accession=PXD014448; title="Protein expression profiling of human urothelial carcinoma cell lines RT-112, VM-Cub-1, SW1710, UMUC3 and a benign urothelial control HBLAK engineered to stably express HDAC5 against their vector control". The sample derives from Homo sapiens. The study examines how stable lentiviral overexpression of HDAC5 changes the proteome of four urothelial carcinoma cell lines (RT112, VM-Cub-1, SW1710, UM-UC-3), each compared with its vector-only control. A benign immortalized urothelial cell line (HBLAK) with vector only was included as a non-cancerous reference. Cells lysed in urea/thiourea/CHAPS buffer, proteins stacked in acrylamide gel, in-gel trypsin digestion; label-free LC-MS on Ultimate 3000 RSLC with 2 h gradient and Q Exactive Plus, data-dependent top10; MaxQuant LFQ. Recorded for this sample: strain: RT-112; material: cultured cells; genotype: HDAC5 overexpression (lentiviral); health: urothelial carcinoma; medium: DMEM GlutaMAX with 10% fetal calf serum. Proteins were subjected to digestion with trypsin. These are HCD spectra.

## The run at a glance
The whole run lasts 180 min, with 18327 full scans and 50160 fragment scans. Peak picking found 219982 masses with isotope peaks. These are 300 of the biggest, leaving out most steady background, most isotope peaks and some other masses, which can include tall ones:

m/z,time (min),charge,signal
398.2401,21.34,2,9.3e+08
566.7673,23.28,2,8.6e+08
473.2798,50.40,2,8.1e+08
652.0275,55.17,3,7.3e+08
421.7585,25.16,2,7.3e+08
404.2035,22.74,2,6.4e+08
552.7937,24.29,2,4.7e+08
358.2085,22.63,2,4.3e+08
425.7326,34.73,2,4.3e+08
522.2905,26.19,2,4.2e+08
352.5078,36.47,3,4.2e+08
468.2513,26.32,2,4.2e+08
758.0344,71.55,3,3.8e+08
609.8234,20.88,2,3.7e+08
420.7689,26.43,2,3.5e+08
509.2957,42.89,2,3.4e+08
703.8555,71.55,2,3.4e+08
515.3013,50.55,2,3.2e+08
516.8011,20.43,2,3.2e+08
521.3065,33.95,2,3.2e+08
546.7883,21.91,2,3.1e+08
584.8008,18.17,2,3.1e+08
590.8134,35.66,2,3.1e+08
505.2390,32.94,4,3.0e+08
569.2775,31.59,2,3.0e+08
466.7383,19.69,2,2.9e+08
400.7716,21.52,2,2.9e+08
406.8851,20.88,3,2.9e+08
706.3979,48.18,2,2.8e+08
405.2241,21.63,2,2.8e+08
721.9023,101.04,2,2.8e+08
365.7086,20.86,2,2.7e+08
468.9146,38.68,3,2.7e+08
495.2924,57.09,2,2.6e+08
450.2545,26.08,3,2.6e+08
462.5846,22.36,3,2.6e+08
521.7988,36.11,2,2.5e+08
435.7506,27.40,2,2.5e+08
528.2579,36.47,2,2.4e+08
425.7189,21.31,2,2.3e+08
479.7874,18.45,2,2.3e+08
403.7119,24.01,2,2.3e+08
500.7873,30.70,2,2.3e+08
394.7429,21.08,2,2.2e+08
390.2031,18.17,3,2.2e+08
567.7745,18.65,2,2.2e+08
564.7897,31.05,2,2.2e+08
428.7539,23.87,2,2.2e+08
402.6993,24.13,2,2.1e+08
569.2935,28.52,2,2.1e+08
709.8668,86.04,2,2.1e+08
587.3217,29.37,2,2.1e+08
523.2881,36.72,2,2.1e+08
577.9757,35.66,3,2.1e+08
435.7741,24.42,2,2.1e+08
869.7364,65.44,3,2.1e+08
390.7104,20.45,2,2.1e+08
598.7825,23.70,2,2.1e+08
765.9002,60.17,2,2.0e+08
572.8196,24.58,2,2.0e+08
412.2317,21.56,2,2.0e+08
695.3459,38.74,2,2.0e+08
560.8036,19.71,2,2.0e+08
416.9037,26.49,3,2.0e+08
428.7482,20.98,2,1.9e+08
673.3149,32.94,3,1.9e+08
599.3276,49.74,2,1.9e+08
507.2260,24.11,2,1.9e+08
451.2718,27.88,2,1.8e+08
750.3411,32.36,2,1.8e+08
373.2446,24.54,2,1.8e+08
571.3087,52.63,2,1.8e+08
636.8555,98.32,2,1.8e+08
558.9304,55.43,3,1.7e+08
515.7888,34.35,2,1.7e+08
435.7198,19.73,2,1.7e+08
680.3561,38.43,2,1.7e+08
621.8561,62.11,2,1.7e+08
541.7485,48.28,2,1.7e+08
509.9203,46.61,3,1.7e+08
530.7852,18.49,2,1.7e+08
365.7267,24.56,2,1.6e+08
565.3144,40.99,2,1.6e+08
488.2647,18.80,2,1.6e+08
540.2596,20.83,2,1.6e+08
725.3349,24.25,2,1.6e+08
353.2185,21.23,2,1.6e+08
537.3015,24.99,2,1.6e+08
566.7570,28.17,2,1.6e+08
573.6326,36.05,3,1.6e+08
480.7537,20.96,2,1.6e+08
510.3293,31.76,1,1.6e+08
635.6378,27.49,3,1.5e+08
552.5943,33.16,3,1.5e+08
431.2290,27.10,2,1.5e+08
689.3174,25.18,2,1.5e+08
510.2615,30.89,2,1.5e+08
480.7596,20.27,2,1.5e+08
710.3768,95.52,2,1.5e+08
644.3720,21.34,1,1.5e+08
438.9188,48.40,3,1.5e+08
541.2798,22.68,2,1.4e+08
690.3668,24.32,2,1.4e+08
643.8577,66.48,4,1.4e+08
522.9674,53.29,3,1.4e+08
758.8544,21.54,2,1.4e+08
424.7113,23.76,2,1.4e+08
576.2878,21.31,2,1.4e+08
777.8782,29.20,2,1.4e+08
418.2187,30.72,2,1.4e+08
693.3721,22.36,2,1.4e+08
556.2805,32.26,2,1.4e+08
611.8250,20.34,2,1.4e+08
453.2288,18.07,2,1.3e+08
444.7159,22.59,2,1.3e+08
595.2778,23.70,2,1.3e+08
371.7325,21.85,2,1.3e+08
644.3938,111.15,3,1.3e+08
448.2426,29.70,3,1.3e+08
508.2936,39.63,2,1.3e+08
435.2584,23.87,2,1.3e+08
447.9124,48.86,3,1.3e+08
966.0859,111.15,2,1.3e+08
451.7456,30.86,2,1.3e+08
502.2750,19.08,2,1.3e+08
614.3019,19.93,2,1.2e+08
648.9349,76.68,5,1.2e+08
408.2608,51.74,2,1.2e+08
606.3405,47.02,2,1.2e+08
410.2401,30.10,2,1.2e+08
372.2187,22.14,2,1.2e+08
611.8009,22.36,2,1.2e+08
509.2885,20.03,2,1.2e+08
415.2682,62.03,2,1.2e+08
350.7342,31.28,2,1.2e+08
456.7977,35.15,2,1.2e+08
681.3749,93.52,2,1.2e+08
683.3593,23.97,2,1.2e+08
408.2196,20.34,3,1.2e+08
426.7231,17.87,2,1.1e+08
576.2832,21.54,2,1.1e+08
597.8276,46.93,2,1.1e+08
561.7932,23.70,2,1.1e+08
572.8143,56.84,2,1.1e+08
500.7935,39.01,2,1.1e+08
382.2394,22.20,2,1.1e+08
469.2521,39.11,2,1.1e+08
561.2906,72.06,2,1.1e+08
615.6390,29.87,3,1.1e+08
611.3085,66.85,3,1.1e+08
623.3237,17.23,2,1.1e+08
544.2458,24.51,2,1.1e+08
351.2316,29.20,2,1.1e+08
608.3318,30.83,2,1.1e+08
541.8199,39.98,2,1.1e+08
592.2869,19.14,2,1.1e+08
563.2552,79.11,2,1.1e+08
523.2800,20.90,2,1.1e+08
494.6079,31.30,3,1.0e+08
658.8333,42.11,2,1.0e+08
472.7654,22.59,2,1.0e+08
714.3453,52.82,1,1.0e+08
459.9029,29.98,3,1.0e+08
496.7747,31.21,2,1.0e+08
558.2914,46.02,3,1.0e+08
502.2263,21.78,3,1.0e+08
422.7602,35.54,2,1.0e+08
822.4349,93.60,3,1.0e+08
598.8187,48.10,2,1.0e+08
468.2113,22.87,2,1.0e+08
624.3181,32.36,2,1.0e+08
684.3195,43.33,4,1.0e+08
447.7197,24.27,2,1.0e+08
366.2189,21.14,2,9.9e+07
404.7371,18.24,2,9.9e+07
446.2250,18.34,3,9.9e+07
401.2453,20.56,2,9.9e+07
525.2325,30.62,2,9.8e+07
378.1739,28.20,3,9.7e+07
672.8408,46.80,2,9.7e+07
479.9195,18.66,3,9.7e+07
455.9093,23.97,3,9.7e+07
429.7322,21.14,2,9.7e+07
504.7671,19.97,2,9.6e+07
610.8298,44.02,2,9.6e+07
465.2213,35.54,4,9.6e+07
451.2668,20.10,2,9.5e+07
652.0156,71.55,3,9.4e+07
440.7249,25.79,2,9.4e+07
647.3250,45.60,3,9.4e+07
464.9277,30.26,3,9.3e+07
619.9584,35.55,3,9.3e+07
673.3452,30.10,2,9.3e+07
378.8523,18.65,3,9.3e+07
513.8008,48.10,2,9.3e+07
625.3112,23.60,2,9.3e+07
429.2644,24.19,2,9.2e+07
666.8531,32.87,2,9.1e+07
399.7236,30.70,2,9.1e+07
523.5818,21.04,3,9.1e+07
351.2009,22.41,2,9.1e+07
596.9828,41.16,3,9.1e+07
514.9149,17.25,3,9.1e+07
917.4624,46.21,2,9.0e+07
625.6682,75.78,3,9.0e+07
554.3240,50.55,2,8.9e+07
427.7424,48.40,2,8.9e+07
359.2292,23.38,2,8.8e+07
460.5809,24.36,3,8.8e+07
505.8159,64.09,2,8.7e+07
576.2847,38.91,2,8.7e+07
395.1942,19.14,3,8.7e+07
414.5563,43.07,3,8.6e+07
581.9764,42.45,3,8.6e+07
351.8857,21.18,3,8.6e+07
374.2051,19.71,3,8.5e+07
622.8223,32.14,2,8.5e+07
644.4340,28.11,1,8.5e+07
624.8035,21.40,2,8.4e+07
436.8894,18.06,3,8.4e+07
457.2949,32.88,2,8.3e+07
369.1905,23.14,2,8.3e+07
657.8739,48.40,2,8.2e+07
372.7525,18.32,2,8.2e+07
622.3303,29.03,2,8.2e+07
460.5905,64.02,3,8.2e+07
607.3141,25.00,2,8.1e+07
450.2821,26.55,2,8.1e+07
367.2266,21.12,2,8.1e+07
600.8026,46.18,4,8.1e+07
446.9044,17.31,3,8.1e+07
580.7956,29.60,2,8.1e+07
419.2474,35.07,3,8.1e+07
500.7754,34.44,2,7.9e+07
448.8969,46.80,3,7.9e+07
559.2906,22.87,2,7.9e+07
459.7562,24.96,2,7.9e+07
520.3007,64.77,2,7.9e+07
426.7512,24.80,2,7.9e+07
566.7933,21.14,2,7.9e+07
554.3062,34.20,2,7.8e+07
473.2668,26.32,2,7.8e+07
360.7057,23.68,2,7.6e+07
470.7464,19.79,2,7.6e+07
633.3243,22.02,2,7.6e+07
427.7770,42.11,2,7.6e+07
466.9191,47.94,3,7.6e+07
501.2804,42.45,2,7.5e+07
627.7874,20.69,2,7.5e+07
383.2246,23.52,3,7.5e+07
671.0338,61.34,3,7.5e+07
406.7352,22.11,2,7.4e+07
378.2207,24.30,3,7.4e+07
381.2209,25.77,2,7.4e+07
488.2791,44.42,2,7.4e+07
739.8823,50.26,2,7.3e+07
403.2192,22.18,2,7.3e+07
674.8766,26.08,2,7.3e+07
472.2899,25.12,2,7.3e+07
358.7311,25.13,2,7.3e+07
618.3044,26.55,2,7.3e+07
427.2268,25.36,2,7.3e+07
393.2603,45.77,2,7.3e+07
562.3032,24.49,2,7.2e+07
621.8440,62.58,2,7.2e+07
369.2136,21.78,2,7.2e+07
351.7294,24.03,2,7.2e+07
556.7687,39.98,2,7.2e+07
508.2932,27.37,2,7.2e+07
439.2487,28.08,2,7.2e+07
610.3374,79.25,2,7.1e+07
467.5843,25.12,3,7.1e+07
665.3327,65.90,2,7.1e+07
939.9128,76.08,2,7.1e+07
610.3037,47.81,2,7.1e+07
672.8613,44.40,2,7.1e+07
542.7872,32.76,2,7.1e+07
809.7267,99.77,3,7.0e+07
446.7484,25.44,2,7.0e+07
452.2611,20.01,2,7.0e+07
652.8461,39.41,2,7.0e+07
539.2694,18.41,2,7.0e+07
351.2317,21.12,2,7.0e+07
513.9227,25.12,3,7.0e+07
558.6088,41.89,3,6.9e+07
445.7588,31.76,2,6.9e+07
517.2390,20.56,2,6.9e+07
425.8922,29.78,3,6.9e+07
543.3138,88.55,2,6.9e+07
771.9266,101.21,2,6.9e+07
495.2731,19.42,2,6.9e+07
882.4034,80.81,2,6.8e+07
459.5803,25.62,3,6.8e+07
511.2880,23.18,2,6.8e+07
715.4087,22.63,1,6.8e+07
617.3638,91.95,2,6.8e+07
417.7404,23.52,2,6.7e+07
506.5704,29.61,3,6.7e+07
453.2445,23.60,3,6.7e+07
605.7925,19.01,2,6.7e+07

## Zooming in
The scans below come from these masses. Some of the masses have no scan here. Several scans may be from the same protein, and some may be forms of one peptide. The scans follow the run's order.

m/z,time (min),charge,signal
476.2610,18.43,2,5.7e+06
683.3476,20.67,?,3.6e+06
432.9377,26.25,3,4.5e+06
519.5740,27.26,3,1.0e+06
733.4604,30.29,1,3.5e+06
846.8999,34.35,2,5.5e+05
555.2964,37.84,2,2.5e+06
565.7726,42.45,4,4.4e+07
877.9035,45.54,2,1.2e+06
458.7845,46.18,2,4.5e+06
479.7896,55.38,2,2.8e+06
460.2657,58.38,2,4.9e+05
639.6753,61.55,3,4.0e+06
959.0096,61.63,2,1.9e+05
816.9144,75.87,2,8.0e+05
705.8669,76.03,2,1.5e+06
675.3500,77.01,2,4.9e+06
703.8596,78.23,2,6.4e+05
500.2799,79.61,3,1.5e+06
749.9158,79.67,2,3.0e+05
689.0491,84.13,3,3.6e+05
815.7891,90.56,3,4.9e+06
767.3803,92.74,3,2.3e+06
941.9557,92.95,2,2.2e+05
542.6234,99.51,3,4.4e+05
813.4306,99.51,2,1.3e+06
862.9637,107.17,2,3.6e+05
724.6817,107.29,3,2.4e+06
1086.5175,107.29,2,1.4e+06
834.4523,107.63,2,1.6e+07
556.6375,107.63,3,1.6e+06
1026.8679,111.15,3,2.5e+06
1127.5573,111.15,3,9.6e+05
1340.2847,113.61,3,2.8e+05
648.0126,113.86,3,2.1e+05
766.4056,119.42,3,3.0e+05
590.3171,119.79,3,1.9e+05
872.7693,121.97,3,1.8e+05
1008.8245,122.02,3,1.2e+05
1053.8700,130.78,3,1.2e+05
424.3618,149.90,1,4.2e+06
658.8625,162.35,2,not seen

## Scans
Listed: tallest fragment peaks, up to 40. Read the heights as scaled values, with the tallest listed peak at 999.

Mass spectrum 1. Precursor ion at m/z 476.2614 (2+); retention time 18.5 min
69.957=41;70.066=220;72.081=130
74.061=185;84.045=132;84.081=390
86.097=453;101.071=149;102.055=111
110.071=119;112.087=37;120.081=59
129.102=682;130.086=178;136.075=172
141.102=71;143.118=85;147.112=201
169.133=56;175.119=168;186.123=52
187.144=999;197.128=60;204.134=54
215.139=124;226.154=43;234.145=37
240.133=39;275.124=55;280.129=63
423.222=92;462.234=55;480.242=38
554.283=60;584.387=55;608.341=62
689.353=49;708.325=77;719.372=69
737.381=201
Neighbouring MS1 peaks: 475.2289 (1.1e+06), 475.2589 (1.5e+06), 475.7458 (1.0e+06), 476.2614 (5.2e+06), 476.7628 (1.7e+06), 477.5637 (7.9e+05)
Peaks accounted for: y1 +K = 147.112, y3 +FE = 423.222, y4 +K(cam) = 608.341, y5 +E = 737.381, b2 +TI = 215.139, y1-H2O = 129.102, y1-NH3 = 130.086, y5-H2O = 719.372, b2-H2O = 197.128, a1 = 74.061, a2 = 187.144, internal EK(cam)F = 462.234, immonium E-H2O = 84.045, immonium K-NH3 = 84.081, immonium L/I = 86.097, immonium E = 102.055, immonium F = 120.081
Interpretation: TIEK(cam)FEK
Probability: 65%
Close rivals: TIEKFE(cam)K, probability 5%; other, probability 30%
Same sequence; the site is what is uncertain.
Source protein: Elongation factor 1-alpha 1 (EEF1A1, P68104) (or a close relative), if the peptide is right

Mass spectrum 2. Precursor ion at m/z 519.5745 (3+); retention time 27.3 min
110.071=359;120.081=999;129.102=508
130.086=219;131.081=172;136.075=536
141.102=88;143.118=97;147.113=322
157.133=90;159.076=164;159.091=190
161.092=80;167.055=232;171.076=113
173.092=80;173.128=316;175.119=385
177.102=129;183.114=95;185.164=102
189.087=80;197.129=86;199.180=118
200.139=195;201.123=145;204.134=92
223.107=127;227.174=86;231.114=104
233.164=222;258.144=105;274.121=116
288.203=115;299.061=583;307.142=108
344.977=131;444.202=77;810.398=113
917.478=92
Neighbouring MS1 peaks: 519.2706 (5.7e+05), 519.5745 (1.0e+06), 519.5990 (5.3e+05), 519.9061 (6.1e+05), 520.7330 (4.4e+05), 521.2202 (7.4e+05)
Peaks accounted for: y1 +K = 147.113, y2 +C(cam) = 307.142, y3 +H = 444.202, y1-H2O = 129.102, y1-NH3 = 130.086, a2 = 233.164, immonium H = 110.071, immonium F = 120.081
Interpretation: LFTSAEETFSHC(cam)K
Probability: 90%
Source protein: Protein arginine N-methyltransferase 3 (PRMT3, O60678)

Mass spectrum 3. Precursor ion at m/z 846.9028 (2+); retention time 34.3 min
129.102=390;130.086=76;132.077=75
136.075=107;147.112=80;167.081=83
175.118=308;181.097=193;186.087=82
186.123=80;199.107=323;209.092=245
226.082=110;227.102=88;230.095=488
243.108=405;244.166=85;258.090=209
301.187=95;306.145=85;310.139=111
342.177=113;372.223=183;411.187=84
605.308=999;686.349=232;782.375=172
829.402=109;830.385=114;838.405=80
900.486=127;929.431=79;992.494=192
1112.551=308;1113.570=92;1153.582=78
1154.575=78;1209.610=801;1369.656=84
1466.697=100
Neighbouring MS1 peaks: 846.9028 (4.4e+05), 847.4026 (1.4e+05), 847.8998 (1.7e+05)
Peaks accounted for: y1 +K = 147.112, y2 +P = 244.166, y3 +G = 301.187, y4 +A = 372.223, y8 = 686.349, y10 +TL = 900.486, y12 +PD = 1112.551, y13 +P = 1209.610, y13 2+ = 605.308, y15 +PC(cam) = 1466.697, y16 2+ +P = 782.375, b2 +EP = 227.102, y1-H2O = 129.102, y1-NH3 = 130.086, b2-H2O = 209.092, b3-H2O = 306.145, a2 = 199.107, internal GGA = 186.087, internal PC(cam)-CO = 230.095, internal PC(cam) = 258.090, internal PPD = 310.139, internal PPDT = 411.187
Interpretation: EPPC(cam)PPDTLGGAEAGPK
Probability: 99%
Source protein: Protein FAM83A (FAM83A, Q86UY5)

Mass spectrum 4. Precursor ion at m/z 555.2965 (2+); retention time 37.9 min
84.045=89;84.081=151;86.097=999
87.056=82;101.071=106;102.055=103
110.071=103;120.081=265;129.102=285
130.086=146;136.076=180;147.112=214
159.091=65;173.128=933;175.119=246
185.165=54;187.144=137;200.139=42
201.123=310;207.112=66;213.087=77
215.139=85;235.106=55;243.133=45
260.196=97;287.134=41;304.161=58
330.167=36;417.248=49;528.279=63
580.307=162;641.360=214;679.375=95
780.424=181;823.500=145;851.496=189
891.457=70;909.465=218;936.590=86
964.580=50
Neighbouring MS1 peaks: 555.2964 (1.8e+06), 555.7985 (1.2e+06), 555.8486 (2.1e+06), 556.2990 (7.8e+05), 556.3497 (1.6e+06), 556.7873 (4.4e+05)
Peaks accounted for: y1 +R = 175.119, y2 +E = 304.161, y3 +L = 417.248, y4 +Y = 580.307, y5 +V = 679.375, y6 +T = 780.424, y7 +E = 909.465, b2 +SL = 201.123, b3 +E = 330.167, y2-NH3 = 287.134, y7-H2O = 891.457, a2 = 173.128, internal LE-CO = 215.139, internal LE = 243.133, immonium E-H2O = 84.045, immonium L/I = 86.097, immonium E = 102.055, immonium Y = 136.076
Interpretation: SLETVYLER
Probability: 99%
Source protein: Protein phosphatase 1 regulatory subunit 7 (PPP1R7, Q15435)

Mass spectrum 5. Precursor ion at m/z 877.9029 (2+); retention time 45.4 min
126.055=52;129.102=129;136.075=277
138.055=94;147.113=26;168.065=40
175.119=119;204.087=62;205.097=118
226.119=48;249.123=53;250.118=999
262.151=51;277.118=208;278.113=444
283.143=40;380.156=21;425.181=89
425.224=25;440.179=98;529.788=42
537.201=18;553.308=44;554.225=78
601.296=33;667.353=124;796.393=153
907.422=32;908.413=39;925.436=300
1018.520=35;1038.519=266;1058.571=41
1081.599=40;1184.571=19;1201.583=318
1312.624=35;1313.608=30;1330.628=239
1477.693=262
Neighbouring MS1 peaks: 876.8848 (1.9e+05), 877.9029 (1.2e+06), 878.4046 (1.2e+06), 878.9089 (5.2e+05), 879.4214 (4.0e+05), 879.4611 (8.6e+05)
Peaks accounted for: y1 +R = 175.119, y2 +S = 262.151, y4 +KY = 553.308, y5 +N = 667.353, y6 +E = 796.393, y7 +E = 925.436, y8 +I = 1038.519, y9 +Y = 1201.583, y9 2+ = 601.296, y10 +E = 1330.628, y11 +F = 1477.693, b2 +(cam)-GY = 278.113, b3 +F = 425.181, b4 +E = 554.225, y7-H2O = 907.422, y7-NH3 = 908.413, y10-H2O = 1312.624, y10-NH3 = 1313.608, a2 = 250.118, internal FE-CO = 249.123, internal FE = 277.118, internal YFE = 440.179, immonium Y = 136.075
Interpretation: (cam)-GYFEYIEENKYSR
Probability: 70%
Close rivals: other, probability 30%
Source protein: Heterogeneous nuclear ribonucleoprotein U (HNRNPU, Q00839), if the peptide is right

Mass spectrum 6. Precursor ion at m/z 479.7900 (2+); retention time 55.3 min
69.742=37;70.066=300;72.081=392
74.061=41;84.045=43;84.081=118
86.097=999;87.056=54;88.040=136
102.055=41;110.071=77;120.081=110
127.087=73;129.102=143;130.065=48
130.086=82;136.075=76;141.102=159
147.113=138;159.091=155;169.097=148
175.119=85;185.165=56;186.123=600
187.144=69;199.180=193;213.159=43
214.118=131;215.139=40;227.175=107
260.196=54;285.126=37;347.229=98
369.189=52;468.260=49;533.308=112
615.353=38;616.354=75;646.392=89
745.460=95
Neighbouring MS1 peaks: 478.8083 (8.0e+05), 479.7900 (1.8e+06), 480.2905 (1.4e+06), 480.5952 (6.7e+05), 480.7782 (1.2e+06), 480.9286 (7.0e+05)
Peaks accounted for: y1 +K = 147.113, y2 +I = 260.196, y3 +S = 347.229, y4 +W = 533.308, y5 +I = 646.392, y6 +V = 745.460, b2 +NV = 214.118, y1-H2O = 129.102, y1-NH3 = 130.086, a1 = 87.056, a2 = 186.123, internal VI-CO = 185.165, internal VI = 213.159, immonium V = 72.081, immonium K-NH3 = 84.081, immonium L/I = 86.097, immonium W = 159.091
Interpretation: NVVIWSIK
Probability: 99%
Source protein: AP-1 complex subunit mu-2 (AP1M2, Q9Y6Q5)

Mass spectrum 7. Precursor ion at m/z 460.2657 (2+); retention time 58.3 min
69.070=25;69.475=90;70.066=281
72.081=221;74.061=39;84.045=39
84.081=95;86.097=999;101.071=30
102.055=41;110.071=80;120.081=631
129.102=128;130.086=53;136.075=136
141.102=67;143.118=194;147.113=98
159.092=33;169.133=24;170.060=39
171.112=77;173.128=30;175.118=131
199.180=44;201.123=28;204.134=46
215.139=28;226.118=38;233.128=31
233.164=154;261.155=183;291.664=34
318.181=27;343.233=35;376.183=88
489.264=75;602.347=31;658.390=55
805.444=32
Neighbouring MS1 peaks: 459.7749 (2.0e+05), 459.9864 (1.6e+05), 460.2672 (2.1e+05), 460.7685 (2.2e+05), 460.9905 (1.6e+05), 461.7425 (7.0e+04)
Peaks accounted for: y1 +K = 147.113, y2 +G = 204.134, y3 +D(cam) = 376.183, y4 +I = 489.264, y5 +I = 602.347, b2 +GL = 171.112, b3 +F = 318.181, y1-H2O = 129.102, y1-NH3 = 130.086, a2 = 143.118, immonium K-NH3 = 84.081, immonium L/I = 86.097, immonium F = 120.081
Interpretation: GLFIID(cam)GK
Probability: 70%
Close rivals: other, probability 30%
Source protein: Peroxiredoxin-2 (PRDX2, P32119), if the peptide is right

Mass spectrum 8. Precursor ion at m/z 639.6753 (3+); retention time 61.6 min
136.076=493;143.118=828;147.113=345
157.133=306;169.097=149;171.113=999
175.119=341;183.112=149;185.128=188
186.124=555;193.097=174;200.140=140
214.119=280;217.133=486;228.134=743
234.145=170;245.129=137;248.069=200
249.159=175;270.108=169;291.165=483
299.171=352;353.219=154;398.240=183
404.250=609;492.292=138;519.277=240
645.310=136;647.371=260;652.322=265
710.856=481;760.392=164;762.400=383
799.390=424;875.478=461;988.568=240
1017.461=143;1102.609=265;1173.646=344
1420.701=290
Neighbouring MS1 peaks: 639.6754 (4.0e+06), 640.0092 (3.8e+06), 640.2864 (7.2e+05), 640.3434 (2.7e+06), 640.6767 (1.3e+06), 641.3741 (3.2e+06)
Peaks accounted for: y1 +K = 147.113, y2 +S = 234.145, y3 +G = 291.165, y4 +I = 404.250, y5 +D = 519.277, y6 +K = 647.371, y7 +D = 762.400, y8 +L = 875.478, y9 +L = 988.568, y10 +N = 1102.609, y11 +A = 1173.646, y13 +SC(cam) = 1420.701, y13 2+ = 710.856, y14 2+ +V = 760.392, b2 +VA = 171.113, b4 +LN = 398.240, a2 = 143.118, internal AL-CO = 157.133, internal AL = 185.128, internal NV-CO = 186.124, internal LN-CO = 200.140, internal NV = 214.119, internal LN = 228.134, internal SC(cam) = 248.069, internal ALN = 299.171
Interpretation: VALNVSC(cam)ANLLDKDIGSK
Probability: 99%
Source protein: Copine-3 (CPNE3, O75131)

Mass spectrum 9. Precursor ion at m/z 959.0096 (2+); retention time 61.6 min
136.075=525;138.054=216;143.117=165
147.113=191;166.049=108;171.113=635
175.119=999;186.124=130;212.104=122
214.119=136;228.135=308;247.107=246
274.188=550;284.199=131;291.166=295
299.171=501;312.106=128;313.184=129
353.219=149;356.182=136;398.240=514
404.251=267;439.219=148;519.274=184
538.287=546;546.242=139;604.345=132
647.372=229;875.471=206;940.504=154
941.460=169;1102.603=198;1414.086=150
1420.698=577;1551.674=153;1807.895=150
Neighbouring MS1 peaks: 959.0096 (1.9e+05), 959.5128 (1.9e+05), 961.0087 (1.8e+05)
Same neutral mass as scan 8, at another charge and at about the same time. The peaks in common include scan 8's y1, y3, y4, y5, y6, y8, y10 and y13.
Peaks accounted for: y1 +K = 147.113, y3 +GS = 291.166, y4 +I = 404.251, y5 +D = 519.274, y6 +K = 647.372, y8 +LD = 875.471, y10 +NL = 1102.603, y13 +SC(cam)A = 1420.698, b2 +VA = 171.113, b3 +L = 284.199, b4 +N = 398.240, a2 = 143.117, internal ALN = 299.171
Interpretation: VALNVSC(cam)ANLLDKDIGSK
Probability: 99%
Source protein: Copine-3 (CPNE3, O75131)

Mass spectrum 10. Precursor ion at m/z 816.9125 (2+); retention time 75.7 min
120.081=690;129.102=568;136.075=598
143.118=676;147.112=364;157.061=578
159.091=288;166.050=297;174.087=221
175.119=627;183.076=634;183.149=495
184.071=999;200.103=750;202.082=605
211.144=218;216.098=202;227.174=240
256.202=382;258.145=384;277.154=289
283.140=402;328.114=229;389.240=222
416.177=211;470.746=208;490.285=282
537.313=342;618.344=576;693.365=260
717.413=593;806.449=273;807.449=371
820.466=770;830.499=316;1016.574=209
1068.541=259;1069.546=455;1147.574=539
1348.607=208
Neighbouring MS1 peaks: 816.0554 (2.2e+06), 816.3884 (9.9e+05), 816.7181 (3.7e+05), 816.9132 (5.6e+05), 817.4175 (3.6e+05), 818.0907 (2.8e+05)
Peaks accounted for: y1 +K = 147.112, y3 +LE = 389.240, y4 +T = 490.285, y6 +GA = 618.344, y7 +V = 717.413, y8 +I = 830.499, y9 +W = 1016.574, b2 +(cam)-GS = 202.082, b4 +VD = 416.177, y1-H2O = 129.102, y2-H2O = 258.145, b2-H2O = 184.071, b3-H2O = 283.140, a2 = 174.087, immonium W = 159.091
Interpretation: (cam)-GSVDSNWIVGATLEK
Probability: 75%
Close rivals: other, probability 25%
Source protein: Mitochondrial import receptor subunit TOM40 homolog (TOMM40, O96008), if the peptide is right

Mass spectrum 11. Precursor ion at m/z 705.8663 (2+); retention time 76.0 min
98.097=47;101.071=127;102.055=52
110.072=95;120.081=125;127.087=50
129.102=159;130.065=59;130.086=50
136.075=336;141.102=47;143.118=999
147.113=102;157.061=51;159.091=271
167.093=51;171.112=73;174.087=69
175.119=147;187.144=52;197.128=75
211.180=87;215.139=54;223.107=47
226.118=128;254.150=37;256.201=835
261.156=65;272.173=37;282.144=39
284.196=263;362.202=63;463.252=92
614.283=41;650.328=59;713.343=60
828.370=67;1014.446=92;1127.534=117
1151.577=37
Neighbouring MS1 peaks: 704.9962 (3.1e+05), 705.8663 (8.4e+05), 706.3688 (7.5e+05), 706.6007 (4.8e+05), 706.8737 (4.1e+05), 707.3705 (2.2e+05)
Peaks accounted for: y1 +K = 147.113, y2 +N = 261.156, y3 +T = 362.202, y4 +T = 463.252, y6 +SY = 713.343, y7 +D = 828.370, y8 +W = 1014.446, y9 +I = 1127.534, b1 +(cam)-L = 171.112, b2 +I = 284.196, y1-H2O = 129.102, y1-NH3 = 130.086, a1 = 143.118, a2 = 256.201, immonium Y = 136.075, immonium W = 159.091
Interpretation: (cam)-LIIWDSYTTNK
Probability: 85%
Close rivals: other, probability 15%
Source protein: Guanine nucleotide-binding protein G(I)/G(S)/G(T) subunit beta-2 (GNB2, P62879) (or a close relative)

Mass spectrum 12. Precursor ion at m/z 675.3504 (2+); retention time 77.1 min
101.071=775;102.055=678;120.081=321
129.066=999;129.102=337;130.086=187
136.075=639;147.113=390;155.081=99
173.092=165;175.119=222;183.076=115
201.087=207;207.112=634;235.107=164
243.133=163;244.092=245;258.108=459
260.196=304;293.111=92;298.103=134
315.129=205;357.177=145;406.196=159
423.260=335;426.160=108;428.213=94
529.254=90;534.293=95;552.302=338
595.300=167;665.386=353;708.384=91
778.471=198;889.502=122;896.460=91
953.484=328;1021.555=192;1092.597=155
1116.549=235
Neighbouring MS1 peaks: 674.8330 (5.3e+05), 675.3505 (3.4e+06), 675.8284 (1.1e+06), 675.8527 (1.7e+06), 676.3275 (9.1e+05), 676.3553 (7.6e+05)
Peaks accounted for: y1 +K = 147.113, y2 +L = 260.196, y3 +Y = 423.260, y4 +E = 552.302, y5 +I = 665.386, y6 +I = 778.471, y8 +DQ = 1021.555, y9 +A = 1092.597, b2 +GA = 129.066, b3 +E = 258.108, y1-H2O = 129.102, y1-NH3 = 130.086, y4-H2O = 534.293, y7-NH3 = 889.502, b5-H2O = 426.160, a2 = 101.071, internal AE-CO = 173.092, internal AE-H2O = 183.076, internal AE = 201.087, internal IE = 243.133, internal DQ = 244.092, internal EY = 293.111, internal ADQ = 315.129, internal DQI = 357.177, internal IEY = 406.196, internal ADQI = 428.213, immonium E = 102.055, immonium Y = 136.075
Interpretation: GAEADQIIEYLK
Probability: 99%
Source protein: Aminoacyl tRNA synthase complex-interacting multifunctional protein 1 (AIMP1, Q12904)
Probable second peptide in the scan: SFYGSTLFLC(cam)R/2 at m/z 675.83, with y1 = 175.119, b2 = 235.107, y4 = 595.300, y5 = 708.384, y7 = 896.460, y8 = 953.484, y9 = 1116.549

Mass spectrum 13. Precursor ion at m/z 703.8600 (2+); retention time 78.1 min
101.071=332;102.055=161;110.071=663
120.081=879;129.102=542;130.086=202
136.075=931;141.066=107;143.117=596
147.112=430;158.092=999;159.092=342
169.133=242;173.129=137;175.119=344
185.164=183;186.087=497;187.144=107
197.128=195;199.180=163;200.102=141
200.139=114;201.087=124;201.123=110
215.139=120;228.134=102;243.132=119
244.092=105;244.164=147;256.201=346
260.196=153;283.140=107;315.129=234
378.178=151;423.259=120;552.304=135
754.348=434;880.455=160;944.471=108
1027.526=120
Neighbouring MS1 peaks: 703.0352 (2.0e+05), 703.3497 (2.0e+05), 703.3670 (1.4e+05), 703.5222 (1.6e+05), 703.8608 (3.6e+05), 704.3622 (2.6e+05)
Compared with scan 12, the neutral mass is about 57.02 Da heavier. Shared peaks include that scan's y1, y2, y3 and y4. Moved by the same mass: scan 12's b2 to 186.087, b3 to 315.129.
Peaks accounted for: y1 +K = 147.112, y2 +L = 260.196, y3 +Y = 423.259, y4 +E = 552.304, b2 +(cam)-GA = 186.087, b3 +E = 315.129, y1-H2O = 129.102, y1-NH3 = 130.086, a2 = 158.092, immonium Q = 101.071, immonium E = 102.055, immonium Y = 136.075
Interpretation: (cam)-GAEADQIIEYLK
Probability: 70%
Close rivals: other, probability 30%
Source protein: Aminoacyl tRNA synthase complex-interacting multifunctional protein 1 (AIMP1, Q12904), if the peptide is right

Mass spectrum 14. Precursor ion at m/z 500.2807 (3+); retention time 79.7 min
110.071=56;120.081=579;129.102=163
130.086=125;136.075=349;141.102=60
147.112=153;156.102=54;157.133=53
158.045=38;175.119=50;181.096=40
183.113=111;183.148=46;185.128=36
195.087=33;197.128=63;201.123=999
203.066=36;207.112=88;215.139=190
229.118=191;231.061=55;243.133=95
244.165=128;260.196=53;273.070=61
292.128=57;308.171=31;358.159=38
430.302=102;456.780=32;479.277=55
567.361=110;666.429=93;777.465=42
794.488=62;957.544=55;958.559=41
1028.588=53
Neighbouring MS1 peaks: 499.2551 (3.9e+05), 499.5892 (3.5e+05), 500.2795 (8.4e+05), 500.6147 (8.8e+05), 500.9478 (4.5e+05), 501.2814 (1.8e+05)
Peaks accounted for: y1 +K = 147.112, y2 +L = 260.196, y4 +GL = 430.302, y5 +H = 567.361, y6 +V = 666.429, y7 +Q = 794.488, y8 +Y = 957.544, y8 2+ = 479.277, y9 +A = 1028.588, b2 +DL = 229.118, b3 +E = 358.159, y1-H2O = 129.102, y1-NH3 = 130.086, y7-NH3 = 777.465, a2 = 201.123, internal LA-CO = 157.133, internal LA = 185.128, internal HG = 195.087, internal LE-CO = 215.139, internal LE = 243.133, internal YQ = 292.128, internal HGL = 308.171, immonium H = 110.071, immonium Y = 136.075
Interpretation: DLELAYQVHGLLK
Probability: 99%
Source protein: Small ribosomal subunit protein mS39 (PTCD3, Q96EY7)

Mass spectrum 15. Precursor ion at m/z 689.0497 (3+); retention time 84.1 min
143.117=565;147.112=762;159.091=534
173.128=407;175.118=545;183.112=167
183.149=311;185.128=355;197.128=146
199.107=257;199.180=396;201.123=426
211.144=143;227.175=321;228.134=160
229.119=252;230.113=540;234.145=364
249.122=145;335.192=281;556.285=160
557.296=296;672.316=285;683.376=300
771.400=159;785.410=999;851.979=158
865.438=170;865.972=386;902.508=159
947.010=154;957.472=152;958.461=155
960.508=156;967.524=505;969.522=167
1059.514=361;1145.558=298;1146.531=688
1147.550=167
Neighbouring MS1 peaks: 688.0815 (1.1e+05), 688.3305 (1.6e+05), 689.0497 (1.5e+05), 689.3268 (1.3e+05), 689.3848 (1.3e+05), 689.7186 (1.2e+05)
Peaks accounted for: y1 +K = 147.112, y2 +S = 234.145, y3 +T = 335.192, y7 = 967.524, b5 = 557.296, b7 +ID = 785.410, b14 2+ = 865.972, y3-H2O 2+ = 159.091, parent-NH3 3+ = 683.376
Interpretation: ERGITIDISLWK(me3)FETSK
Probability: 35%
Close rivals: other, probability 65%
Source protein: Elongation factor 1-alpha 1 (EEF1A1, P68104) (or a close relative), if the peptide is right

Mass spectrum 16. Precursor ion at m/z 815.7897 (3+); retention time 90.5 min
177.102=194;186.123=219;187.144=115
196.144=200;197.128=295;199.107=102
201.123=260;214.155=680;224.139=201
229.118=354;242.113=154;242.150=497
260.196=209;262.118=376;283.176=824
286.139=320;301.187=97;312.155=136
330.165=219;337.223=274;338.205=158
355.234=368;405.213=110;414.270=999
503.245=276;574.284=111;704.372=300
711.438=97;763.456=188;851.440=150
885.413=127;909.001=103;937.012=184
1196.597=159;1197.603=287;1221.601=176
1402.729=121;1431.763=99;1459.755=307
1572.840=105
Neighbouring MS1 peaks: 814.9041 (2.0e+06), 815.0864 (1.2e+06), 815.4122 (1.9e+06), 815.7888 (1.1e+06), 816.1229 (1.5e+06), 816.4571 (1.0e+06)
Peaks accounted for: none
Interpretation: not identified

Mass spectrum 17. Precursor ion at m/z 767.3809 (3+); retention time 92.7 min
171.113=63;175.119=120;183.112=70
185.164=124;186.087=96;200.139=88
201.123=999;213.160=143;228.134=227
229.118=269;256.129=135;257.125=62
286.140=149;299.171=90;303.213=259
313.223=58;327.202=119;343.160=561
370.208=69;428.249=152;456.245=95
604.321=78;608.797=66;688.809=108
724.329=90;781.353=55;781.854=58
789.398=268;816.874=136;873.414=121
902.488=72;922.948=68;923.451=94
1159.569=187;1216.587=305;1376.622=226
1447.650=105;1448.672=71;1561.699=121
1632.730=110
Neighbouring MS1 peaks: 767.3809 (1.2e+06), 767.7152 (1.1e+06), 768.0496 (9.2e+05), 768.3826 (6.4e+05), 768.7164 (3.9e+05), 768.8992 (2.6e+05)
Peaks accounted for: y2 +RK = 303.213, y4 +WD = 604.321, y6 +GQ = 789.398, y7 +I = 902.488, y9 +PC(cam) = 1159.569, y10 +G = 1216.587, y10 2+ = 608.797, y11 +C(cam) = 1376.622, y11 2+ = 688.809, y12 +A = 1447.650, y12 2+ = 724.329, y13 +N = 1561.699, y13 2+ = 781.353, y14 +A = 1632.730, y14 2+ = 816.874, y15 2+ +L = 873.414, y16 2+ +V = 922.948, b2 +DL = 229.118, b3 +G = 286.140, b4 +G = 343.160, b5 +I = 456.245, a2 = 201.123, a5 = 428.249, internal LG = 171.113, internal IV-CO = 185.164, internal AN = 186.087, internal IV = 213.160, internal LGG = 228.134, internal ANA = 257.125, internal LAN = 299.171, internal GGIV = 327.202, internal LANA = 370.208, y13 2+ iso1 = 781.854, y16 2+ iso1 = 923.451
Interpretation: DLGGIVLANAC(cam)GPC(cam)IGQWDRK
Probability: 99%
Source protein: Aconitate hydratase, mitochondrial (ACO2, Q99798)

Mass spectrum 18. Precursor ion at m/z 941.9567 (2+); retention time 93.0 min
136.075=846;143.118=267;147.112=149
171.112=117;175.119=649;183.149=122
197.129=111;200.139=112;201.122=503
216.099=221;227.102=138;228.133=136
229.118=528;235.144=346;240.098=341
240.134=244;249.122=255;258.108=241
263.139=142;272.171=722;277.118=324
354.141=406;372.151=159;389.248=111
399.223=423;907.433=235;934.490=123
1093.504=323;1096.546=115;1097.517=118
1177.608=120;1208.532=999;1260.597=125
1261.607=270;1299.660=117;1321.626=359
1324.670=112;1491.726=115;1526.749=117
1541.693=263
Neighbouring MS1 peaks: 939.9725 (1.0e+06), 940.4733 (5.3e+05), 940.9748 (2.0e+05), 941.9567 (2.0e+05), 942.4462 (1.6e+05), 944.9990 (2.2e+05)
Peaks accounted for: y1 +R = 175.119, y9 = 907.433, y11 +GE = 1093.504, y12 +N(deam) = 1208.532, y13 +L = 1321.626, y15 +GY = 1541.693, b2 +DL = 229.118, b4 +LG = 399.223, a2 = 201.122, internal LG-CO = 143.118, internal LG = 171.112, internal GEA-H2O = 240.098, internal GEA = 258.108, immonium Y = 136.075
Interpretation: DLLGYLN(deam)GEASTSASIDR
Probability: 90%
Source protein: Parafibromin (CDC73, Q6P1J9)

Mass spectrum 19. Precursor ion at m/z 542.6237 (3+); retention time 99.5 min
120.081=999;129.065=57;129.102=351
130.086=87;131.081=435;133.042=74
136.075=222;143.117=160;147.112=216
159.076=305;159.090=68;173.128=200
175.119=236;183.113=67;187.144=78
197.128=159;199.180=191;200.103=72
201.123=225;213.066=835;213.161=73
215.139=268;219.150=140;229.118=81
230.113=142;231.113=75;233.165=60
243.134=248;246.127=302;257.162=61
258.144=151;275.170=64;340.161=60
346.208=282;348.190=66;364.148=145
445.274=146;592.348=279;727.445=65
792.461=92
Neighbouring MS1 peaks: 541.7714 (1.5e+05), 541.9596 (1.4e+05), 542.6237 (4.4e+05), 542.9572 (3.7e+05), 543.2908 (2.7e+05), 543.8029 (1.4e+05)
Peaks accounted for: y1 +K = 147.112, y2 +Q = 275.170, y3 +A = 346.208, y4 +V = 445.274, y5 +F = 592.348, y7 +SL = 792.461, b2 +SA = 159.076, b3 +A = 230.113, y1-H2O = 129.102, y1-NH3 = 130.086, y2-H2O = 257.162, y2-NH3 = 258.144, b5-H2O = 340.161, a2 = 131.081, internal AG = 129.065, internal LS-CO = 173.128, internal LS-H2O = 183.113, internal AQ = 200.103, internal LS = 201.123, internal DL = 229.118, internal SLF = 348.190, internal TFD = 364.148, immonium F = 120.081
Interpretation: SAAGATFDLSLFVAQK
Probability: 99%
Source protein: Mitochondrial import receptor subunit TOM22 homolog (TOMM22, Q9NS69)

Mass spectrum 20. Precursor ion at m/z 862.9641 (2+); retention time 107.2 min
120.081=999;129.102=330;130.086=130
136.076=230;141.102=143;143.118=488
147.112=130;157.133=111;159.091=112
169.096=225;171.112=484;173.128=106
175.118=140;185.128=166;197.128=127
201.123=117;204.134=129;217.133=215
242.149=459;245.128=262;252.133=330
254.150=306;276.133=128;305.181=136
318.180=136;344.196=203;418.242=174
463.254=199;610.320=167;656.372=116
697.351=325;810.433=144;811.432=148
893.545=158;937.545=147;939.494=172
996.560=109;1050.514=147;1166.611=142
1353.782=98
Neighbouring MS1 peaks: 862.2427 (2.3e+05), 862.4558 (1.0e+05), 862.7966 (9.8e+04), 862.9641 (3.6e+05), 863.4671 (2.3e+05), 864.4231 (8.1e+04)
Peaks accounted for: none
Interpretation: none found

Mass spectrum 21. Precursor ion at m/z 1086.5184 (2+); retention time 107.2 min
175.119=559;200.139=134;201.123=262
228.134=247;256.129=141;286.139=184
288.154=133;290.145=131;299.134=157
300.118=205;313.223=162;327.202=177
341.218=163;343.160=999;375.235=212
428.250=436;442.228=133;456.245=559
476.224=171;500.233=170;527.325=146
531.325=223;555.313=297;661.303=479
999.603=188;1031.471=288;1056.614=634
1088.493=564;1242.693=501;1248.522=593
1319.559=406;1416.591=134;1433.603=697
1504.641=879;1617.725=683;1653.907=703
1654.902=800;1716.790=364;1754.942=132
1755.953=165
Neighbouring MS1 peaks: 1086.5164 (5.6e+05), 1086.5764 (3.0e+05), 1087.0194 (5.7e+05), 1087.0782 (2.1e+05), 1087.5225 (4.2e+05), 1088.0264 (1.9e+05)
Relative to scan 17, the neutral mass is about 128.10 Da lighter. Shared peaks include scan 17's b3, b4 and b5. Moved by the same mass: scan 17's y2 to 175.119 (y1 here), y4 to 476.224 (y3 here), y6 to 661.303 (y5 here), y9 to 1031.471 (y8 here), y10 to 1088.493 (y9 here).
Peaks accounted for: y1 +R = 175.119, y2 +D = 290.145, y3 +W = 476.224, y5 +GQ = 661.303, y8 +PC(cam)I = 1031.471, y9 +G = 1088.493, y10 +C(cam) = 1248.522, y11 +A = 1319.559, y12 +N = 1433.603, y13 +A = 1504.641, y14 +L = 1617.725, y15 +V = 1716.790, b3 +DLG = 286.139, b4 +G = 343.160, b5 +I = 456.245, b6 +V = 555.313, a2 = 201.123, a5 = 428.250, internal LGG = 228.134, internal GGIV = 327.202, internal LGGI = 341.218
Interpretation: DLGGIVLANAC(cam)GPC(cam)IGQWDR
Probability: 99%
Source protein: Aconitate hydratase, mitochondrial (ACO2, Q99798)

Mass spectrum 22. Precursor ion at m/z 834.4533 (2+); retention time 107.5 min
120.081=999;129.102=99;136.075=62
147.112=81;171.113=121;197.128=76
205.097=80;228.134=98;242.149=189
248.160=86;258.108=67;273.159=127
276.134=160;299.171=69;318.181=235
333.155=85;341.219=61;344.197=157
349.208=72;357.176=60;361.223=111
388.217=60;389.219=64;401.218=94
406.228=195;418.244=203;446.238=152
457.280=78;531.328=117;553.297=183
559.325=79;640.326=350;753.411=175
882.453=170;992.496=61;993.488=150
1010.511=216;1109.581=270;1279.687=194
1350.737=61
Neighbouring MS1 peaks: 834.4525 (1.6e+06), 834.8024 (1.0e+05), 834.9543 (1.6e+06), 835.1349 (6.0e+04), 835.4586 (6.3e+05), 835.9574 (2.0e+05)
Peaks accounted for: y1 +K = 147.112, y2 +T = 248.160, y3 +T = 349.208, y4 +G = 406.228, y5 +F = 553.297, y6 +S = 640.326, y7 +I = 753.411, y8 +E = 882.453, y9 +Q = 1010.511, y10 +V = 1109.581, y12 +GL = 1279.687, b2 +LG = 171.113, b3 +F = 318.181, b4 +A = 389.219, b5 +G = 446.238, b6 +L = 559.325, y1-H2O = 129.102, y4-H2O = 388.217, y9-H2O = 992.496, y9-NH3 = 993.488, a4 = 361.223, a5 = 418.244, a6 = 531.328, internal GF = 205.097, internal VQ = 228.134, internal AGL = 242.149, internal QE = 258.108, internal GFA = 276.134, internal GFAG = 333.155, internal LVQ = 341.219, internal VQE = 357.176, immonium F = 120.081
Interpretation: LGFAGLVQEISFGTTK
Probability: 99%
Source protein: T-complex protein 1 subunit epsilon (CCT5, P48643)

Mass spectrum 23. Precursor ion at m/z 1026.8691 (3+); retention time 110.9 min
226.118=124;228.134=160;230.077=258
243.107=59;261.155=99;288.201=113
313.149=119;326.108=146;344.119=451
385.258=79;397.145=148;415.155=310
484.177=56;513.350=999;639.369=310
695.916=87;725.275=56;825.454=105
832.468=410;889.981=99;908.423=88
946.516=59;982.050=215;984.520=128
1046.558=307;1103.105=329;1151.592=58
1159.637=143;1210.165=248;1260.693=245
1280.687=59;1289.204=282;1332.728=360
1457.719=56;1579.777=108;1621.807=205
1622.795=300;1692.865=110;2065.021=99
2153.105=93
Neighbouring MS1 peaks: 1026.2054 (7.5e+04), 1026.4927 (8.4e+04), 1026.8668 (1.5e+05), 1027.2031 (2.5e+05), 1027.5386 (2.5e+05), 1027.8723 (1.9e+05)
Peaks accounted for: y2 +LR = 288.201, y3 +P = 385.258, y4 +K = 513.350, y11 2+ = 639.369, y12 2+ +L = 695.916, y14 2+ +C(cam)I = 832.468, y15 2+ +D = 889.981, y16 2+ +L = 946.516, y17 2+ +A = 982.050, y18 2+ +E = 1046.558, y19 2+ +L = 1103.105, y20 2+ +L = 1159.637, y21 2+ +T = 1210.165, y22 2+ +T = 1260.693, y23 2+ +G = 1289.204, y24 2+ +S = 1332.728, b2 +(cam)-DG = 230.077, b3 +N = 344.119, b4 +A = 415.155, y23-NH3 2+ = 1280.687, b3-H2O = 326.108, b4-H2O = 397.145, b5-H2O = 484.177, internal GNA = 243.107
Interpretation: (cam)-DGNASGTTLLEALDC(cam)ILPPTRPTDKPLR
Probability: 75%
Close rivals: other, probability 25%
Source protein: Elongation factor 1-alpha 1 (EEF1A1, P68104) (or a close relative), if the peptide is right

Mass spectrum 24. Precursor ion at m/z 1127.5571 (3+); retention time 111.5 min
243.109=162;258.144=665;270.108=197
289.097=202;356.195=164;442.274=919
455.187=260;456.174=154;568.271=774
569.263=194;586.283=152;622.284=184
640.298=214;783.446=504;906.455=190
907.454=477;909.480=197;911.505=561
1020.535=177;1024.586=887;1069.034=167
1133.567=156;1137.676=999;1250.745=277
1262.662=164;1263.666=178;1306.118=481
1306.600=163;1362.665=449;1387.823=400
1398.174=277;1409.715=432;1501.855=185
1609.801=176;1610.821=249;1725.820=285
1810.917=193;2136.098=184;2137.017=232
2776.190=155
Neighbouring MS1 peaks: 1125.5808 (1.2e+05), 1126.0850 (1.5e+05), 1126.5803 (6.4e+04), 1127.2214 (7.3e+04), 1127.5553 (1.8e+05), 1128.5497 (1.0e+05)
Peaks accounted for: y4 = 442.274, y7 +NNL = 783.446, y8 +Q = 911.505, y9 +L = 1024.586, y10 +L = 1137.676, y11 +L = 1250.745, y12 +H = 1387.823, y16 2+ = 909.480, y19 2+ +GFD = 1069.034, y22 2+ +C(cam)QW = 1306.118, y23 2+ +I = 1362.665, y24 2+ +A = 1398.174, b6 = 586.283, b3-H2O = 270.108, b5-H2O = 455.187, b5-NH3 = 456.174, b6-H2O = 568.271, b6-NH3 = 569.263, b7-NH3 = 640.298, internal QN = 243.109, internal C(cam)Q = 289.097, internal LQN = 356.195
Interpretation: ETGANLAIC(cam)QWGFDDEAN(deam)HLLLQNNLPAVR
Probability: 70%
Close rivals: other, probability 30%
Source protein: T-complex protein 1 subunit epsilon (CCT5, P48643), if the peptide is right

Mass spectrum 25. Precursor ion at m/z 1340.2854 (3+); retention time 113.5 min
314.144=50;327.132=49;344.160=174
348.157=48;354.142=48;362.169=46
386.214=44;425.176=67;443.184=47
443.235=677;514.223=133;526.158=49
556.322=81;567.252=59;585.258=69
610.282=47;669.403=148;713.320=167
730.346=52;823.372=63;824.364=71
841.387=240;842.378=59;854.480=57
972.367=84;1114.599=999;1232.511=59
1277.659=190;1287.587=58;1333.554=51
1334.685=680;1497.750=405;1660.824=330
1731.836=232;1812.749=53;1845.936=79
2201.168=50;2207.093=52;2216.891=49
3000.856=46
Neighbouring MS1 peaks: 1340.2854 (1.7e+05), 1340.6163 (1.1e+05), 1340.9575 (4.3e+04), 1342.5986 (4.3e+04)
Peaks accounted for: y3 +PNR = 386.214, y4 +G = 443.235, y5 +I = 556.322, y6 +L = 669.403, y8 +NA = 854.480, y10 +PY = 1114.599, y11 +Y = 1277.659, y12 +G = 1334.685, y13 +Y = 1497.750, y14 +Y = 1660.824, y15 +A = 1731.836, b5 = 314.144, b6 +E = 443.184, b7 +A = 514.223, b8 +A = 585.258, b9 +Q = 713.320, b10 +Q = 841.387, b14 = 1287.587, b18 = 1812.749, b6-H2O = 425.176, b8-H2O = 567.252, b10-H2O = 823.372, b10-NH3 = 824.364, internal YY = 327.132, internal PYT-H2O = 344.160, internal PSY = 348.157, internal PYT = 362.169, internal YSC(cam)D = 526.158, internal PSYVY = 610.282
Interpretation: GGGAAEAAQQPSYVYSC(cam)DPYTLAYYGYPYNALIGPNR selected as M+1
Probability: 99%
Source protein: RNA-binding protein 47 (RBM47, A0AV96)

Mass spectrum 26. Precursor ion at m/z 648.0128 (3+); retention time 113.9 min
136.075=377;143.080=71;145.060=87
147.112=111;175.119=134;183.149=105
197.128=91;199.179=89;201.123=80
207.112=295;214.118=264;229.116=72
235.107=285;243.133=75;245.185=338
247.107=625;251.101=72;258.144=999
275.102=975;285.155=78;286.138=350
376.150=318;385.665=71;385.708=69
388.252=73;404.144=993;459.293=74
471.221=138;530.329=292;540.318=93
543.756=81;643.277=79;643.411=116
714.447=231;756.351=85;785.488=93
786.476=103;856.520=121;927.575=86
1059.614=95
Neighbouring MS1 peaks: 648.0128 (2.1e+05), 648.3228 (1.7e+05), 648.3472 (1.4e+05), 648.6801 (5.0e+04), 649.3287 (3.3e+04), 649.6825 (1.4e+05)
Peaks accounted for: y1 +K = 147.112, y4 +AAV = 388.252, y5 +A = 459.293, y6 +A = 530.329, y7 +L = 643.411, y8 +A = 714.447, y9 +A = 785.488, y10 +A = 856.520, y11 +A = 927.575, b2 +(cam)-DI = 286.138, b6 = 643.277, b7 +L = 756.351, a1 = 145.060, a2 = 258.144, internal AAA = 214.118, internal GNL = 285.155
Interpretation: (cam)-DIGEGNLSTAAAAALAAAAVK
Probability: 50%
Close rivals: DIGE(cam)GNLSTAAAAALAAAAVK, probability 5%; other, probability 45%
Same sequence; the site is what is uncertain.
Source protein: SWI/SNF complex subunit SMARCC2 (SMARCC2, Q8TAQ2), if the peptide is right

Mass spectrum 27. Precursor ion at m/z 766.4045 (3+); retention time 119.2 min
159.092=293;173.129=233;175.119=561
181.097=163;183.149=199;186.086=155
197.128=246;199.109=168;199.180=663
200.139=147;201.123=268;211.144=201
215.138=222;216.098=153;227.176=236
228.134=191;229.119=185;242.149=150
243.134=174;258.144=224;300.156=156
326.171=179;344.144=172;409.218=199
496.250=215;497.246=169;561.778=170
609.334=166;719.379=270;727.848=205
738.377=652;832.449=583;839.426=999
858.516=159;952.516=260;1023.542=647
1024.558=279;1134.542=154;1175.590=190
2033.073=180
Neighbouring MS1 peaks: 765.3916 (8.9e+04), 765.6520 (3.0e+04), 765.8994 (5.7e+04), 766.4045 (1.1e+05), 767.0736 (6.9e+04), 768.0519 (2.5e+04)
Peaks accounted for: y1 +R = 175.119, y3 +FS = 409.218, y4 +S = 496.250, y5 +L = 609.334, y6 +E = 738.377, y7 +T = 839.426, y8 +I = 952.516, y9 +A = 1023.542, b6 = 719.379, b7 +I = 832.449, b10 +LDD = 1175.590, internal SL-CO = 173.129, internal IT-H2O = 197.128, internal LI-CO = 199.180, internal SL = 201.123, internal IT = 215.138, internal LI = 227.176, internal LD = 229.119, internal EL = 243.134, internal LDD = 344.144
Interpretation: (cam)-AKDFSLILDDVAITELSFSR
Probability: 55%
Close rivals: AKD(cam)FSLILDDVAITELSFSR, probability 15%; AK(cam)DFSLILDDVAITELSFSR, probability 5%; other, probability 25%
Same sequence; the site is what is uncertain.
Source protein: Prohibitin-2 (PHB2, Q99623), if the peptide is right

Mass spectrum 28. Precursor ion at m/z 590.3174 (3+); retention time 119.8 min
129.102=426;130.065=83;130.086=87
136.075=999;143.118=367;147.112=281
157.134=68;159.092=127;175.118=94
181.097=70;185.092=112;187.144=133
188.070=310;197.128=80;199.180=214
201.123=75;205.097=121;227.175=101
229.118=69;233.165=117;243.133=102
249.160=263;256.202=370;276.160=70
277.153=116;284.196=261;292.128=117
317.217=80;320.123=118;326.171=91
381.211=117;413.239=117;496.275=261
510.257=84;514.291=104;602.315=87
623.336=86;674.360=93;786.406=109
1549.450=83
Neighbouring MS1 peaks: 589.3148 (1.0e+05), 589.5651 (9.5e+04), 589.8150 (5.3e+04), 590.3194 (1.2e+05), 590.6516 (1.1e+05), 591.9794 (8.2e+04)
Peaks accounted for: y1 +K = 147.112, y3 +YA = 381.211, y4 +E = 510.257, y5 +L = 623.336, y6 +Y = 786.406, b2 +(cam)-LL = 284.196, b3 +E = 413.239, b4 +T = 514.291, y1-H2O = 129.102, y1-NH3 = 130.086, y2-NH3 = 201.123, b4-H2O = 496.275, a1 = 143.118, a2 = 256.202, internal ID = 229.118, internal LE = 243.133, internal LY-CO = 249.160, internal LY = 277.153, immonium Y = 136.075
Interpretation: (cam)-LLETIDQLYLEYAK
Probability: 70%
Close rivals: other, probability 30%
Source protein: Alpha-actinin-1 (ACTN1, P12814), if the peptide is right

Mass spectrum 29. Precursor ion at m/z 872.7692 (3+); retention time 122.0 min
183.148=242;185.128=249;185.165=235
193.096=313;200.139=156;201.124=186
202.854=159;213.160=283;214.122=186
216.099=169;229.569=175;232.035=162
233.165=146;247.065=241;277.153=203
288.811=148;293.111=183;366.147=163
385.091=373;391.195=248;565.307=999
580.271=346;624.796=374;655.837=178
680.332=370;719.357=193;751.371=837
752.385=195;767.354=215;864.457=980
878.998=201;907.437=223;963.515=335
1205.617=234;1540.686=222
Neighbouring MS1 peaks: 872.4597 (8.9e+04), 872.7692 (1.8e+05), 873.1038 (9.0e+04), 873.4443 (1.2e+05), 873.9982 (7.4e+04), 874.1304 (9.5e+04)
Peaks accounted for: y5 = 565.307, y6 +D = 680.332, y7 +A = 751.371, y8 +L = 864.457, y9 +V = 963.515, b3 +(cam)-YGL = 391.195, b10 2+ = 624.796, b12 +YE = 1540.686, b9-H2O 2+ = 580.271, a1 = 193.096, internal LA = 185.128, internal LV-CO = 185.165, internal LV = 213.160, internal YE = 293.111
Interpretation: (cam)-YGLFQHIC(cam)TAYELVLADGSFVR
Probability: 35%
Close rivals: other, probability 65%
Source protein: Delta(24)-sterol reductase (DHCR24, Q15392), if the peptide is right

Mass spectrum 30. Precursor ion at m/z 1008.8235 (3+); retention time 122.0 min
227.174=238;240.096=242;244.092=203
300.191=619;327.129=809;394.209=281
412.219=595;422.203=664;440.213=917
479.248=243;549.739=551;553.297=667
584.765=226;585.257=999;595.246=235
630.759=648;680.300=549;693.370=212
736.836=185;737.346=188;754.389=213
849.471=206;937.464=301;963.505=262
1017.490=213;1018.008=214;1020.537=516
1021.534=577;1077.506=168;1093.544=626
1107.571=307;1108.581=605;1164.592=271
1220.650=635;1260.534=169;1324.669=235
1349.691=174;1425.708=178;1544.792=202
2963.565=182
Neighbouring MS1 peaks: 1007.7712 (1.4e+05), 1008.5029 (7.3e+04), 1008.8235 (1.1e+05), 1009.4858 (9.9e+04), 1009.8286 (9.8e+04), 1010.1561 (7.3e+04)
Peaks accounted for: y5 = 479.248, y7 +TL = 693.370, y9 +GV = 849.471, y10 +N = 963.505, y13 +GTV = 1220.650, y14 +E = 1349.691, b2 +(pyro)-QQ = 240.096, b3 +S = 327.129, b4 +L = 440.213, b5 +I = 553.297, b4-H2O = 422.203, a4 = 412.219
Interpretation: (pyro)-QQSLILSYAEDETDVEGTVNGVTLTSSGK
Probability: 90%
Source protein: a variant or close relative of DnaJ homolog subfamily A member 3, mitochondrial (DNAJA3, Q96EY1)

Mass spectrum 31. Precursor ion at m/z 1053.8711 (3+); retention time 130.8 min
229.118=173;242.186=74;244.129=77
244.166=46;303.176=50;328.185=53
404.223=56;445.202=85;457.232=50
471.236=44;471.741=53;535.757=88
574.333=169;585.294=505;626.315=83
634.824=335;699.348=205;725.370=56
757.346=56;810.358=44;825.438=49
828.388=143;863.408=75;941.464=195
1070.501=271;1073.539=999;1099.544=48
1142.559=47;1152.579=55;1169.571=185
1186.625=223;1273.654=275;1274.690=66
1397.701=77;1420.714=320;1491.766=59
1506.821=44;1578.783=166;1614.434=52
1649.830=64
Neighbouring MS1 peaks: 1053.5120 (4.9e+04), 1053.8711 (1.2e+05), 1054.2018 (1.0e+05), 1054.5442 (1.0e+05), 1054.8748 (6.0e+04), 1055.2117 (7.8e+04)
Peaks accounted for: y2 +QR = 303.176, y3 +T = 404.223, y5 +GL = 574.333, y7 +C(cam)E = 863.408, y9 +PI = 1073.539, y10 +L = 1186.625, y11 +S = 1273.654, y12 +F = 1420.714, y13 +A = 1491.766, y14 +S = 1578.783, y15 +A = 1649.830, b2 +(cam)-VS = 244.129, b4 +NS = 445.202, b7 +PSQ = 757.346, b8 +A = 828.388, b9 +I = 941.464, b10 +E = 1070.501, b11 +V = 1169.571, b13 +VE = 1397.701, y10-NH3 2+ = 585.294, internal EV = 229.118, internal EVV = 328.185, internal EVVE = 457.232, internal PSQAIE = 626.315
Interpretation: (cam)-VSNSPSQAIEVVELASAFSLPIC(cam)EGLTQR
Probability: 55%
Close rivals: other, probability 45%
Source protein: Small ribosomal subunit protein mS39 (PTCD3, Q96EY7), if the peptide is right

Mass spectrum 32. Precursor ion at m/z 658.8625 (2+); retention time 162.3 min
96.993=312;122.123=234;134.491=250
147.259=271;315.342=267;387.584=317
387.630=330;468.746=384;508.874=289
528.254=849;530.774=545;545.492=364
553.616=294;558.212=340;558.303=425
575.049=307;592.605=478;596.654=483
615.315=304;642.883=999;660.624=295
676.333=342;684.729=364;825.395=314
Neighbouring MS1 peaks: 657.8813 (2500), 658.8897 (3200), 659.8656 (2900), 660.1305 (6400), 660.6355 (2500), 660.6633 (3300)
Peaks accounted for: none
Interpretation: unidentified

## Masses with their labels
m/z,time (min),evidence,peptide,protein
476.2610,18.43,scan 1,TIEK(cam)FEK (uncertain),"EEF1A1 (or a close relative), if the peptide is right"
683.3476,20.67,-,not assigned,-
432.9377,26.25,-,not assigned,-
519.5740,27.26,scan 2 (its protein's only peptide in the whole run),LFTSAEETFSHC(cam)K,PRMT3 (rests on one peptide)
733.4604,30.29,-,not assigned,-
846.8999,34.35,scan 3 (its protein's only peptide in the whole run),EPPC(cam)PPDTLGGAEAGPK,FAM83A (rests on one peptide)
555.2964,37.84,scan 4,SLETVYLER,PPP1R7
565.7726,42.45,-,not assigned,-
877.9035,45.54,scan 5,(cam)-GYFEYIEENKYSR (uncertain),"HNRNPU, if the peptide is right"
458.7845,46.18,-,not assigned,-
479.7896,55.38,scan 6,NVVIWSIK,AP1M2
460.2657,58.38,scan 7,GLFIID(cam)GK (uncertain),"PRDX2, if the peptide is right"
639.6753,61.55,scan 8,VALNVSC(cam)ANLLDKDIGSK,CPNE3
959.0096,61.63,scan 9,VALNVSC(cam)ANLLDKDIGSK,CPNE3
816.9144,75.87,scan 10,(cam)-GSVDSNWIVGATLEK (uncertain),"TOMM40, if the peptide is right"
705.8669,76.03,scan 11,(cam)-LIIWDSYTTNK,GNB2 (or a close relative)
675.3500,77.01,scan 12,GAEADQIIEYLK,AIMP1
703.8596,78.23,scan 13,(cam)-GAEADQIIEYLK (uncertain),"AIMP1, if the peptide is right"
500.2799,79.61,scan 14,DLELAYQVHGLLK,PTCD3
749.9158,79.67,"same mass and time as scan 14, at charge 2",DLELAYQVHGLLK,PTCD3
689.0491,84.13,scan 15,ERGITIDISLWK(me3)FETSK (only a guess),"EEF1A1 (or a close relative), if the peptide is right"
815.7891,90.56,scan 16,not assigned,-
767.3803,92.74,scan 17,DLGGIVLANAC(cam)GPC(cam)IGQWDRK,ACO2
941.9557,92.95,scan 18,DLLGYLN(deam)GEASTSASIDR,CDC73
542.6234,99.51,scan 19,SAAGATFDLSLFVAQK,TOMM22
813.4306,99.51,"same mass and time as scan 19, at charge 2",SAAGATFDLSLFVAQK,TOMM22
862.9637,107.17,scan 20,not assigned,-
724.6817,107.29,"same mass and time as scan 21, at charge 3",DLGGIVLANAC(cam)GPC(cam)IGQWDR,ACO2
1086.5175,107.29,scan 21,DLGGIVLANAC(cam)GPC(cam)IGQWDR,ACO2
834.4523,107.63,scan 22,LGFAGLVQEISFGTTK,CCT5
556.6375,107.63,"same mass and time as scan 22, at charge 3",LGFAGLVQEISFGTTK,CCT5
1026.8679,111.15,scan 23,(cam)-DGNASGTTLLEALDC(cam)ILPPTRPTDKPLR (uncertain),"EEF1A1 (or a close relative), if the peptide is right"
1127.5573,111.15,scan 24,ETGANLAIC(cam)QWGFDDEAN(deam)HLLLQNNLPAVR (uncertain),"CCT5, if the peptide is right"
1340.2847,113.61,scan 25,GGGAAEAAQQPSYVYSC(cam)DPYTLAYYGYPYNALIGPNR selected as M+1,RBM47
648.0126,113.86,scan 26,(cam)-DIGEGNLSTAAAAALAAAAVK (uncertain),"SMARCC2, if the peptide is right"
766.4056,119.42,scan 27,(cam)-AKDFSLILDDVAITELSFSR (uncertain),"PHB2, if the peptide is right"
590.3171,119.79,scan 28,(cam)-LLETIDQLYLEYAK (uncertain),"ACTN1, if the peptide is right"
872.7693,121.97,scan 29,(cam)-YGLFQHIC(cam)TAYELVLADGSFVR (only a guess),"DHCR24, if the peptide is right"
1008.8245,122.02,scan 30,(pyro)-QQSLILSYAEDETDVEGTVNGVTLTSSGK,a variant or close relative of DNAJA3
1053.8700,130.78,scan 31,(cam)-VSNSPSQAIEVVELASAFSLPIC(cam)EGLTQR (uncertain),"PTCD3, if the peptide is right"
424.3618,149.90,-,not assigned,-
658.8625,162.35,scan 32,not assigned,-

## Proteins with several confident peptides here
- Scans 17 and 21: 2 peptides of Aconitate hydratase, mitochondrial (ACO2, Q99798). These scans cover residues 438-458 of its 780 residues.